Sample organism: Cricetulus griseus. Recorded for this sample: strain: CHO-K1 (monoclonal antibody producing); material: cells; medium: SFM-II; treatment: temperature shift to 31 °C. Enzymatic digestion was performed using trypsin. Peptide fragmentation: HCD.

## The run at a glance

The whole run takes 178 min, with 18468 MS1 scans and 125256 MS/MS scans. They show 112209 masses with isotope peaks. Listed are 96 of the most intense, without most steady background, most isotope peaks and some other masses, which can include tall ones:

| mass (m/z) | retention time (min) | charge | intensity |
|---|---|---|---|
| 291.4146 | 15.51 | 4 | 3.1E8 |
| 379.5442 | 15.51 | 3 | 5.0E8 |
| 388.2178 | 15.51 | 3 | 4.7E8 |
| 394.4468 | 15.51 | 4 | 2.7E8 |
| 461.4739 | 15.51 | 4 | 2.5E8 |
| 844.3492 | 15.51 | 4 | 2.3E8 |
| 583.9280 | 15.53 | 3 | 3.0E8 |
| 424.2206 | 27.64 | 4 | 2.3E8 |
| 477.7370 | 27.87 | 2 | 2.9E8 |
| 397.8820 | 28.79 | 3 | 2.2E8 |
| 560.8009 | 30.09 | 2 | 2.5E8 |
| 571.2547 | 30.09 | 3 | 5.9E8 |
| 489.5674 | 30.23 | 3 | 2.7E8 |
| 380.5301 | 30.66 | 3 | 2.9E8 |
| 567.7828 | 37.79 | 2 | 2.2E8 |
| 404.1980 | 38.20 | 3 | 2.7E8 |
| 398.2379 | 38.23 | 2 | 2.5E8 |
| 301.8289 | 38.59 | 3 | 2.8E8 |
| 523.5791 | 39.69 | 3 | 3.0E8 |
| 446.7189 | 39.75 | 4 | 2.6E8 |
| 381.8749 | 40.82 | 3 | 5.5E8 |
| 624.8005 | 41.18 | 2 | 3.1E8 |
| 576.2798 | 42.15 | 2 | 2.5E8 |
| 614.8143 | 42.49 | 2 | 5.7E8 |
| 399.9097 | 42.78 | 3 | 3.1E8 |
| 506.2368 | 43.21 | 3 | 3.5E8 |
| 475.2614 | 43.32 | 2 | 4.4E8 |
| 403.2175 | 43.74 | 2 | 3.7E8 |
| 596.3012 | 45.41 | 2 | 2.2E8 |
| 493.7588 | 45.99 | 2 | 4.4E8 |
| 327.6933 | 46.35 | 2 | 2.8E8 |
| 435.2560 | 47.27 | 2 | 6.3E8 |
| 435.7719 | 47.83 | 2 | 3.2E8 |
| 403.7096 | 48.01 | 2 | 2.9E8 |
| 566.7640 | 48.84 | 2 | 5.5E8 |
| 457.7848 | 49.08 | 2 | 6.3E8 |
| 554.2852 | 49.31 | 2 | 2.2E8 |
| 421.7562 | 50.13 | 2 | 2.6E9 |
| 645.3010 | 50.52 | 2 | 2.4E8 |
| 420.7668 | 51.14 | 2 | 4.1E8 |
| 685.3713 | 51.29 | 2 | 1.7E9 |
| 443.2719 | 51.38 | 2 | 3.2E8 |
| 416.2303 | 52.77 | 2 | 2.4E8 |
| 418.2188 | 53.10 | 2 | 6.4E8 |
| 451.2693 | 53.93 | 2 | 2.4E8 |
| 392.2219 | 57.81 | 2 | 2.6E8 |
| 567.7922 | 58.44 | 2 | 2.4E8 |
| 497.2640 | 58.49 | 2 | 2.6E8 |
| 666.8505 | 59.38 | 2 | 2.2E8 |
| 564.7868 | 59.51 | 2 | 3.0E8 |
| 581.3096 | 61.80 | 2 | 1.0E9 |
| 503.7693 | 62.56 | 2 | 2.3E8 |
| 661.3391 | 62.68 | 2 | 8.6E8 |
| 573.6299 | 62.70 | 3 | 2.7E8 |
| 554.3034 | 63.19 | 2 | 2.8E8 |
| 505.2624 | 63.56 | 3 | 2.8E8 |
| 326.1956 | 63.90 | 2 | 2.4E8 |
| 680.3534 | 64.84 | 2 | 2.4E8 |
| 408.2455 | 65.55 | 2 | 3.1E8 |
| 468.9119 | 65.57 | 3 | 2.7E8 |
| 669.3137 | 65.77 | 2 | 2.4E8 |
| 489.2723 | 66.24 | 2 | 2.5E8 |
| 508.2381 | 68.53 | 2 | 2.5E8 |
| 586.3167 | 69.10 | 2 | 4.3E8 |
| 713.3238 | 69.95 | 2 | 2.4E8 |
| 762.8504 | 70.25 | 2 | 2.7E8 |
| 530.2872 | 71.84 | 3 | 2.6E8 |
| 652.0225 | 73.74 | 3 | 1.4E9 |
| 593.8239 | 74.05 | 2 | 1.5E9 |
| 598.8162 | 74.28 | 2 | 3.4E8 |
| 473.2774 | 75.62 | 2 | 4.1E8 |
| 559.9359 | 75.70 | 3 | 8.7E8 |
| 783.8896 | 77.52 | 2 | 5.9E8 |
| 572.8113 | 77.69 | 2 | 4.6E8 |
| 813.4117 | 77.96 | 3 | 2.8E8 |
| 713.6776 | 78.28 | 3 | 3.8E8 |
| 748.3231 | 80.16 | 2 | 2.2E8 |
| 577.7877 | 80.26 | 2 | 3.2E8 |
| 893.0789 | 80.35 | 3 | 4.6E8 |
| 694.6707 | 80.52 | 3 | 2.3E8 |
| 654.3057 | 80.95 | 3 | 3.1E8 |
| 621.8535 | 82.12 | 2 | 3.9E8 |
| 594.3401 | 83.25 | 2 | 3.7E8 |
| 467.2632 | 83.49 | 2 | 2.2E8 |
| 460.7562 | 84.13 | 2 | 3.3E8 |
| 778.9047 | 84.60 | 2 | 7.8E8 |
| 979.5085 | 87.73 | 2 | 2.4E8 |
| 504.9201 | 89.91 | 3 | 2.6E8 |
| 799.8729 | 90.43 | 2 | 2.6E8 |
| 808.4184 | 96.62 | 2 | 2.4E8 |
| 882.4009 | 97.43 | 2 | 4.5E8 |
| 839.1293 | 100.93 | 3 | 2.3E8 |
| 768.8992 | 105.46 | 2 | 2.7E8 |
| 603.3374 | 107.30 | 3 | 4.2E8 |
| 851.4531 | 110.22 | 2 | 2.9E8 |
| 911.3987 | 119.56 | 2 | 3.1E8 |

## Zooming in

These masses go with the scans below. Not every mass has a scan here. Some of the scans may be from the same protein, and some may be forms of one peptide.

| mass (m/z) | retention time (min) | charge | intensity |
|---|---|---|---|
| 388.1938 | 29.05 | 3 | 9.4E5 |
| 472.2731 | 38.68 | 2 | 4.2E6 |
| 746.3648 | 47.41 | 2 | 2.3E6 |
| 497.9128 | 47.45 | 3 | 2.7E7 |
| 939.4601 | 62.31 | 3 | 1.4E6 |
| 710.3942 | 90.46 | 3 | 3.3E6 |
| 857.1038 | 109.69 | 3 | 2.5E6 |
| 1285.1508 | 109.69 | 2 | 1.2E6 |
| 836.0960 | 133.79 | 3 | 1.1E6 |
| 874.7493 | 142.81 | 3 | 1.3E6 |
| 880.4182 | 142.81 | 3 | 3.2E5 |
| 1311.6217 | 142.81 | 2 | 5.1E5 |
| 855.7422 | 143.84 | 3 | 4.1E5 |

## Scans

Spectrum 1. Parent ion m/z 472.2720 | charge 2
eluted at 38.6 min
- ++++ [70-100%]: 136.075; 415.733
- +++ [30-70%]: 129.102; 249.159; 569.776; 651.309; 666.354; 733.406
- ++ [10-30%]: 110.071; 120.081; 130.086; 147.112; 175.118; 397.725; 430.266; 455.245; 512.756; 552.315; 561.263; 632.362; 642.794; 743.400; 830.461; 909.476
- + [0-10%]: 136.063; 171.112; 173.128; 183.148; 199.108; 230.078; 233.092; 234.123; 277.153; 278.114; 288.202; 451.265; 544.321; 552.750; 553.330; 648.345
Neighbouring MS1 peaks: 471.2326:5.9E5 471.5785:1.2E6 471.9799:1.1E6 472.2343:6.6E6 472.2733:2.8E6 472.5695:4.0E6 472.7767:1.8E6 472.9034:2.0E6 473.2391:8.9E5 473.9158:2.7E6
What each peak is: {"y1 +K": 147.112, "y4 +PSV": 430.266, "y6 +TT": 632.362, "y7 +T": 733.406, "y8 +P": 830.461, "y8^2": 415.733, "y1-18": 129.102, "y1-17": 130.086, "a2": 183.148}
Ranking:
  IPTTTPSVK - highly likely, 90%
From: NADPH--cytochrome P450 reductase (POR, A0A8C2ML29)

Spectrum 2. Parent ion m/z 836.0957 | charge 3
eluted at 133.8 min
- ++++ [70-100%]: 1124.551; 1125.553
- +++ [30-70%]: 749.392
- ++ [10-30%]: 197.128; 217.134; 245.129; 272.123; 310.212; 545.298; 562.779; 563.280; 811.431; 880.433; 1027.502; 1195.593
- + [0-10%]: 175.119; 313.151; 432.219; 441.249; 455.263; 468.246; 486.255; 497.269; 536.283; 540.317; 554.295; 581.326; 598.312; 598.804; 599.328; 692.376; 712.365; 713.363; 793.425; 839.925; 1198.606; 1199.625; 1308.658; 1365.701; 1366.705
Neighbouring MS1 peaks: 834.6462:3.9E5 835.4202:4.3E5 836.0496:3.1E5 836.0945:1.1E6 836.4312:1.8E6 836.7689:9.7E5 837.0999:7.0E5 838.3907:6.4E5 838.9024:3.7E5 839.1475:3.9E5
What each peak is: {"y1 +R": 175.119, "y3 +QE": 432.219, "y4 +I": 545.298, "y5 +F": 692.376, "y6 +G": 749.392, "y7 +M": 880.433, "y8 +F": 1027.502, "y9 +P": 1124.551, "y9^2": 562.779, "y10 +A": 1195.593, "y11 +I": 1308.658, "y12 +G": 1365.701, "b5": 486.255, "b13": 1198.606, "b3-18": 272.123, "b5-18": 468.246, "b6-18": 581.326, "b7-18": 712.365, "b8-18": 811.431, "internal PV": 197.128, "internal PF-28": 217.134, "internal PF": 245.129, "internal PVI": 310.212, "internal GPGT": 313.151, "internal PVIM": 441.249, "internal PGTGIA": 497.269, "internal PVIMV": 540.317, "y9^2 isotope": 563.280, "y9 isotope": 1125.553, "y12 isotope": 1366.705}
Ranking:
  STTPVIMVGPGTGIAPFMGFIQER - almost certain, 99%
From: NADPH--cytochrome P450 reductase (POR, A0A8C2ML29)

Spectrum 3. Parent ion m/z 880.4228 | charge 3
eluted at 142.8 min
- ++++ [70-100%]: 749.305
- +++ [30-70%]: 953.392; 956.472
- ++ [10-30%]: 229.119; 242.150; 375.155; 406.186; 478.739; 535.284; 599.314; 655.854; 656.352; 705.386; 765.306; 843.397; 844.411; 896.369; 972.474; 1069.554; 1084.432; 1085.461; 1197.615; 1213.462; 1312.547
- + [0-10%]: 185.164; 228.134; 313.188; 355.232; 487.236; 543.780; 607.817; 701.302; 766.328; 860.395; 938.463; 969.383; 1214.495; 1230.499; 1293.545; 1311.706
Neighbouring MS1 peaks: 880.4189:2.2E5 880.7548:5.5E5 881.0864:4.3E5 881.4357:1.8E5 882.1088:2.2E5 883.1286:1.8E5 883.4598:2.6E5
What each peak is: {"y3 +AC[Carbamidomethyl]R": 406.186, "y6 +PMD": 749.305, "y6^2": 375.155, "y7 +F": 896.369, "y8 +G": 953.392, "b8": 843.397, "b9 +I": 956.472, "b10 +I": 1069.554, "b11 +Q": 1197.615, "b9-18": 938.463, "internal LD": 229.119, "internal IQ": 242.150, "internal IIQ": 355.232}
Ranking:
  APMLDESVIIQLVEM[Oxidation]GFPMDAC[Carbamidomethyl]R picked at isotope +1 - highly likely, 90%
From: Ubiquitin carboxyl-terminal hydrolase (Usp5, G3GUP7)

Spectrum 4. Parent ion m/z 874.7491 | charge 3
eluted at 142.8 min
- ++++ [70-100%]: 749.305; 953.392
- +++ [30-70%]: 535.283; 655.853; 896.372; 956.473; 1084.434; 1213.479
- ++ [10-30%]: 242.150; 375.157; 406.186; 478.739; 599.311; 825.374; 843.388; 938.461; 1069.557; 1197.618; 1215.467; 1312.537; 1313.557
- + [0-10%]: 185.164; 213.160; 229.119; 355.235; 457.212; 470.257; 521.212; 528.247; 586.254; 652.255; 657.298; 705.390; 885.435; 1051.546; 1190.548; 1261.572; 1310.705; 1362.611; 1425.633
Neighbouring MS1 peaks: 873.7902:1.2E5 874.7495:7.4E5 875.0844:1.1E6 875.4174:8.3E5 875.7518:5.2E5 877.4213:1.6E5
What each peak is: {"y3 +AC[Carbamidomethyl]R": 406.186, "y4 +D": 521.212, "y5 +M": 652.255, "y6 +P": 749.305, "y6^2": 375.157, "y7 +F": 896.372, "y8 +G": 953.392, "y9 +M": 1084.434, "y10 +E": 1213.479, "y11 +V": 1312.537, "y12 +L": 1425.633, "b5": 528.247, "b8 +ESV": 843.388, "b9 +I": 956.473, "b10 +I": 1069.557, "b11 +Q": 1197.618, "b12 +L": 1310.705, "b8-18": 825.374, "b9-18": 938.461, "b10-18": 1051.546, "internal VI-28": 185.164, "internal VI": 213.160, "internal LD": 229.119, "internal IQ": 242.150, "internal IIQ": 355.235, "internal PMLD": 457.212, "internal QLVE": 470.257, "internal PMLDE": 586.254}
Ranking:
  APMLDESVIIQLVEMGFPMDAC[Carbamidomethyl]R - almost certain, 98%
From: Ubiquitin carboxyl-terminal hydrolase (Usp5, G3GUP7)

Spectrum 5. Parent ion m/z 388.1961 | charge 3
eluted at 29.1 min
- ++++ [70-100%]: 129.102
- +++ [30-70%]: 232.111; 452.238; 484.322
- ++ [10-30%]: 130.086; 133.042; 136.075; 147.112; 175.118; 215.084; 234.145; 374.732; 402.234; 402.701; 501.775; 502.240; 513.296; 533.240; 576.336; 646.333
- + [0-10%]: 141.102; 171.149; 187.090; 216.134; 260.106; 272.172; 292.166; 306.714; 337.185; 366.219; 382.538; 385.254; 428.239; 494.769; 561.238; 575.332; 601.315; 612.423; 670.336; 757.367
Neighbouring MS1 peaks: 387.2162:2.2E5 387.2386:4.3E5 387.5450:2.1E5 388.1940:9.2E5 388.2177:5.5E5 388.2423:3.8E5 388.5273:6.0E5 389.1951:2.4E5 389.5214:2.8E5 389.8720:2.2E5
What each peak is: {"y1 +K": 147.112, "y2 +S": 234.145, "y4 +PA": 402.234, "y6^2 +RD": 337.185, "y7^2 +M": 402.701, "y8^2 +V": 452.238, "y9^2 +V": 501.775, "b2 +C[Carbamidomethyl]V": 260.106, "y1-18": 129.102, "y1-17": 130.086, "y2-18": 216.134, "a1": 133.042, "a2": 232.111, "internal VMRD": 502.240}
Ranking:
  C[Carbamidomethyl]VVMRDPASK - almost certain, 99%
From: Heterogeneous nuclear ribonucleoproteins A2/B1 (Hnrnpa2b1, A0A8C2MXI6)

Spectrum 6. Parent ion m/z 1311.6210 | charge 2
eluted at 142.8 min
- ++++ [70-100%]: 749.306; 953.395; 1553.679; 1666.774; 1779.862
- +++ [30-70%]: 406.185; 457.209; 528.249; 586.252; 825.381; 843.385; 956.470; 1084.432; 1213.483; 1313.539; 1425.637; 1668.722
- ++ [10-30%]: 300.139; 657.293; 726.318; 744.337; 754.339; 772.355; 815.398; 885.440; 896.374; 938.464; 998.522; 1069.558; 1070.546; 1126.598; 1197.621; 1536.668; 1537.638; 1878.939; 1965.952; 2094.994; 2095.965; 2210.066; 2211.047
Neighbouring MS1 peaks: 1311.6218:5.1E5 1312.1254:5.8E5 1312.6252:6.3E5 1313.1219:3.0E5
The same neutral mass as scan 4, in a different charge state and at about the same time. Recurring here: scan 4's b11, y3, y6, y7, y8, y9, y10 and y12.
What each peak is: {"y3 +AC[Carbamidomethyl]R": 406.185, "y6 +PMD": 749.306, "y7 +F": 896.374, "y8 +G": 953.395, "y9 +M": 1084.432, "y10 +E": 1213.483, "y12 +LV": 1425.637, "y13 +Q": 1553.679, "y14 +I": 1666.774, "y15 +I": 1779.862, "y16 +V": 1878.939, "y17 +S": 1965.952, "y18 +E": 2094.994, "y19 +D": 2210.066, "b3 +APM": 300.139, "b5 +LD": 528.249, "b6 +E": 657.293, "b7 +S": 744.337, "b8 +V": 843.385, "b9 +I": 956.470, "b10 +I": 1069.558, "b11 +Q": 1197.621, "y13-17": 1536.668, "b7-18": 726.318, "b8-18": 825.381, "b9-18": 938.464, "a8": 815.398, "internal PMLD": 457.209, "internal PMLDE": 586.252}
Ranking:
  APMLDESVIIQLVEMGFPMDAC[Carbamidomethyl]R - almost certain, 99%
From: Ubiquitin carboxyl-terminal hydrolase (Usp5, G3GUP7)

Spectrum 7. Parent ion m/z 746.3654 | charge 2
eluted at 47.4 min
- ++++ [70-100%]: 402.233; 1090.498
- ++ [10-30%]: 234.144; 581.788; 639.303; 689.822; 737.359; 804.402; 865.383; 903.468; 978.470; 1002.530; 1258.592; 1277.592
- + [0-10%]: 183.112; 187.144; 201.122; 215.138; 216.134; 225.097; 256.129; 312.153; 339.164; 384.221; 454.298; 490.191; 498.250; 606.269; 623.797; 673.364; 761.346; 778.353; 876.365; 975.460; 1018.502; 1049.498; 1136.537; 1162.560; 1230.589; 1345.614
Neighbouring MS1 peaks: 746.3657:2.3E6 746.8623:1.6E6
What each peak is: {"y2 +SK": 234.144, "y4 +PA": 402.233, "y6 +RD": 673.364, "y7 +M": 804.402, "y8 +V": 903.468, "y9 +V": 1002.530, "y10 +C[Carbamidomethyl]": 1162.560, "y10^2": 581.788, "y11 +D": 1277.592, "y11^2": 639.303, "y12^2 +T": 689.822, "b2 +LT": 215.138, "b4 +DC[Carbamidomethyl]": 490.191, "b8": 975.460, "b9 +D": 1090.498, "b11 +PA": 1258.592, "b12 +S": 1345.614, "y2-18": 216.134, "y4-18": 384.221, "b3-18": 312.153, "a2": 187.144, "a11": 1230.589, "precursor-18^2": 737.359, "internal PAS": 256.129}
Ranking:
  LTDC[Carbamidomethyl]VVMRDPASK - almost certain, 99%
From: Heterogeneous nuclear ribonucleoproteins A2/B1 (Hnrnpa2b1, A0A8C2MXI6)

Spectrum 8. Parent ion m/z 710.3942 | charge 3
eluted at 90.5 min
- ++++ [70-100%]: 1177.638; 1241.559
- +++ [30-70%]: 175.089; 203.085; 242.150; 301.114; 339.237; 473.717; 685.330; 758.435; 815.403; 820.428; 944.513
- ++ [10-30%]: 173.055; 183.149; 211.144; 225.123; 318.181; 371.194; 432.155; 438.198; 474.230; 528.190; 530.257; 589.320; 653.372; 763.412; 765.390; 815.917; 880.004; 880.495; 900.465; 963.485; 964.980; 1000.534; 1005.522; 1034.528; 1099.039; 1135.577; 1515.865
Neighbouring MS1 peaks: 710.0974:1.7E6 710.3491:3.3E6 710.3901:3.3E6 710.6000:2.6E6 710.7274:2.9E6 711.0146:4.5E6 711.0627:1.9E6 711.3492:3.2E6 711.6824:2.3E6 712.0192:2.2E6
What each peak is: {"y7": 763.412, "y8 +G": 820.428, "y11 +PLF": 1177.638, "y11^2": 589.320, "y12^2 +K": 653.372, "y14 +PL": 1515.865, "y14^2": 758.435, "y17^2 +SGV": 880.004, "y18^2 +E": 944.513, "b2 +IQ": 242.150, "b3 +E": 371.194, "b2-17": 225.123, "internal LFG": 318.181, "internal PLK": 339.237}
Ranking:
  IQESGVPLKPLFGPGYTGIR - highly likely, 90%
From: Ubiquitin carboxyl-terminal hydrolase (Usp5, G3GUP7)

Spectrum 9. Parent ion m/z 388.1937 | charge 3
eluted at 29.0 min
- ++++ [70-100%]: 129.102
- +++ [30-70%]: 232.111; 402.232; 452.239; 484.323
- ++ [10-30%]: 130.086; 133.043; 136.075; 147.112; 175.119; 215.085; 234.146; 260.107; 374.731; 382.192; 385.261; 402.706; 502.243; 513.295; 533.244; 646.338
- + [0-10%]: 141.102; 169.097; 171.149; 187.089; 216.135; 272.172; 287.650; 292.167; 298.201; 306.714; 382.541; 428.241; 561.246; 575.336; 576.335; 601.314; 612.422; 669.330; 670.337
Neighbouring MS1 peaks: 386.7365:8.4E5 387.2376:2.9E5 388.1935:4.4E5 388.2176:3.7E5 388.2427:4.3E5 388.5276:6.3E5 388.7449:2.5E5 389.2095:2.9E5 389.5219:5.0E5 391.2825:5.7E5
Same precursor as scan 5 and at about the same time. Shared peaks include scan 5's b2, y1, y2, y4, y7^2 and y8^2.
What each peak is: {"y1 +K": 147.112, "y2 +S": 234.146, "y4 +PA": 402.232, "y7^2 +MRD": 402.706, "y8^2 +V": 452.239, "b2 +C[Carbamidomethyl]V": 260.107, "y1-18": 129.102, "y1-17": 130.086, "y2-18": 216.135, "a1": 133.043, "a2": 232.111, "precursor-18^3": 382.192, "internal VMRD": 502.243}
Ranking:
  C[Carbamidomethyl]VVMRDPASK - almost certain, 99%
From: Heterogeneous nuclear ribonucleoproteins A2/B1 (Hnrnpa2b1, A0A8C2MXI6)

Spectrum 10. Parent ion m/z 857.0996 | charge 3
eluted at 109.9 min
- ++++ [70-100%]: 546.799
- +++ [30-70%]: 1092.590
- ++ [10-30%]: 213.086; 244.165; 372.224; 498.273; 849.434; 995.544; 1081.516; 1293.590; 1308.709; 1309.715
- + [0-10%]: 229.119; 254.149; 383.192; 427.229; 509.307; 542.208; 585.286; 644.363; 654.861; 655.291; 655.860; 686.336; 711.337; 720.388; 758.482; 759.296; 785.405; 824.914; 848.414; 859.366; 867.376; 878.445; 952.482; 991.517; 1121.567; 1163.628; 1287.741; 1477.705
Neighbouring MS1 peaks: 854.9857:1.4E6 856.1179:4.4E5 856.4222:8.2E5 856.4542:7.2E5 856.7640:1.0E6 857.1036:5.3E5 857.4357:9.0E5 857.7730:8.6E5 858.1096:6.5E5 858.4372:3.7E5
What each peak is: {"y2 +PK": 244.165, "y5 +PDE": 585.286, "y6 +T": 686.336, "y7 +V": 785.405, "y9 +PL": 995.544, "y9^2": 498.273, "y10 +P": 1092.590, "y10^2": 546.799, "y11 +A": 1163.628, "b5": 427.229, "b11": 1081.516, "b13 +PD": 1293.590, "b15 +IA": 1477.705, "internal PD": 213.086, "internal DI": 229.119, "internal PGEEE": 542.208, "internal PGEEEL": 655.291}
Ranking:
  GAGLQPGEEELPDIAPPLVTPDEPK - highly likely, 90%
From: Ubiquitin carboxyl-terminal hydrolase (Usp5, G3GUP7)

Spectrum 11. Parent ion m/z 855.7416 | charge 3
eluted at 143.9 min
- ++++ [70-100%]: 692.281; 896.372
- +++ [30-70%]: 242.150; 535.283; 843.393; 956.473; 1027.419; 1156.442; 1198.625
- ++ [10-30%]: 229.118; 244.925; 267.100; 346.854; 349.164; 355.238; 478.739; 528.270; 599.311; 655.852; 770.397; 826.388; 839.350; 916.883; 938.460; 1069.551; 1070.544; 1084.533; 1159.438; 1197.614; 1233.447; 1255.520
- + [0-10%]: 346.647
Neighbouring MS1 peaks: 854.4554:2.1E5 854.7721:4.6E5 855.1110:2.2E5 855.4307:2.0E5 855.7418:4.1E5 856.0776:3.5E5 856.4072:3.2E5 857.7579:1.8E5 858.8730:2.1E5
Against scan 4, this peptide measures about 57.02 Da lighter. Shared peaks include that scan's b8, b9, b10 and b11. Shifted by that mass, divided by the ion's charge: that scan's y3 to 349.164, y6 to 692.281, y6^2 to 346.647, y7 to 839.350, y8 to 896.372.
What each peak is: {"y3 +ACR": 349.164, "y6 +PMD": 692.281, "y6^2": 346.647, "y7 +F": 839.350, "y8 +G": 896.372, "y9 +M": 1027.419, "y10 +E": 1156.442, "y11 +V": 1255.520, "b8": 843.393, "b9 +I": 956.473, "b10 +I": 1069.551, "b11 +Q": 1197.614, "b9-18": 938.460, "internal LD": 229.118, "internal IQ": 242.150, "b11 isotope": 1198.625}
Ranking:
  APMLDESVIIQLVEMGFPMDACR - almost certain, 99%
From: Ubiquitin carboxyl-terminal hydrolase (Usp5, G3GUP7)

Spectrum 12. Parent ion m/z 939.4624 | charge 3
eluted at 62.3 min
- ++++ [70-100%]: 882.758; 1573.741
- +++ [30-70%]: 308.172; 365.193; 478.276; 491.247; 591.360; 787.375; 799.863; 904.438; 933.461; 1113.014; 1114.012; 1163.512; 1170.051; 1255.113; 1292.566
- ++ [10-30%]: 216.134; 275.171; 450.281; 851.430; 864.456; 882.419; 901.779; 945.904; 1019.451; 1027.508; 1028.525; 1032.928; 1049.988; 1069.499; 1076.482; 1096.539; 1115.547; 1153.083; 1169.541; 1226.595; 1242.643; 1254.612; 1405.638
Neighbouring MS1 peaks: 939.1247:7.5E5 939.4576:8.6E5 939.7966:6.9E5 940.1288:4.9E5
What each peak is: {"y2 +QK": 275.171, "y4 +SE": 491.247, "y8": 904.438, "y9 +D": 1019.451, "y10 +G": 1076.482, "y11 +S": 1163.512, "y12 +E": 1292.566, "y13 +L": 1405.638, "y15 +PA": 1573.741, "y15^2": 787.375, "y16^2 +K": 851.430, "y20^2": 1069.499, "y21^2 +S": 1113.014, "y22^2 +L": 1169.541, "y24^2 +GL": 1254.612, "b3 +LGH": 308.172, "b4 +G": 365.193, "b5 +L": 478.276, "b6 +L": 591.360, "b9 +SGE": 864.456, "b10 +Y": 1027.508, "b12 +SK": 1242.643, "b11-18": 1096.539, "a5": 450.281, "precursor-17^3": 933.461, "internal SK": 216.134, "y22^2 isotope": 1170.051, "y24^2 isotope": 1255.113}
Ranking:
  LGHGLLSGEYSKPALESGDGEQVSEQK picked at isotope +1 - almost certain, 99%
From: Ubiquitin carboxyl-terminal hydrolase (Usp5, G3GUP7)

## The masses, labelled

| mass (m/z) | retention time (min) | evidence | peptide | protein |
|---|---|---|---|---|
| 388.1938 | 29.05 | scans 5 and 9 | C[Carbamidomethyl]VVMRDPASK | Hnrnpa2b1 |
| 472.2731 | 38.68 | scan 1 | IPTTTPSVK | POR |
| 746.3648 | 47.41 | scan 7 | LTDC[Carbamidomethyl]VVMRDPASK | Hnrnpa2b1 |
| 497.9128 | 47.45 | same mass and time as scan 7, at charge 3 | LTDC[Carbamidomethyl]VVMRDPASK | Hnrnpa2b1 |
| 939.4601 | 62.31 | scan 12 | LGHGLLSGEYSKPALESGDGEQVSEQK picked at isotope +1 | Usp5 |
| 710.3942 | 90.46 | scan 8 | IQESGVPLKPLFGPGYTGIR | Usp5 |
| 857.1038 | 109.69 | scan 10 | GAGLQPGEEELPDIAPPLVTPDEPK | Usp5 |
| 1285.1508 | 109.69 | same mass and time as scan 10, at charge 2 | GAGLQPGEEELPDIAPPLVTPDEPK | Usp5 |
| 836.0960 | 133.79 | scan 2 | STTPVIMVGPGTGIAPFMGFIQER | POR |
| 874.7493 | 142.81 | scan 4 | APMLDESVIIQLVEMGFPMDAC[Carbamidomethyl]R | Usp5 |
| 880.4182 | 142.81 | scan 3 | APMLDESVIIQLVEM[Oxidation]GFPMDAC[Carbamidomethyl]R picked at isotope +1 | Usp5 |
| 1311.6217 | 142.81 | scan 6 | APMLDESVIIQLVEMGFPMDAC[Carbamidomethyl]R | Usp5 |
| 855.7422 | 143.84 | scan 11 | APMLDESVIIQLVEMGFPMDACR | Usp5 |

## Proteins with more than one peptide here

- Scans 1 and 2: 2 peptides of NADPH--cytochrome P450 reductase (POR, A0A8C2ML29). These scans cover residues 57-65 and 524-547 of its 678 residues.
- Scans 3, 4, 6, 8, 10, 11 and 12: 4 peptides of Ubiquitin carboxyl-terminal hydrolase (Usp5, G3GUP7). These scans cover residues 310-329, 380-406 and 604-651 of its 835 residues.
- Scans 5, 7 and 9: 2 peptides of Heterogeneous nuclear ribonucleoproteins A2/B1 (Hnrnpa2b1, A0A8C2MXI6). These scans cover residues 47-59 of its 353 residues.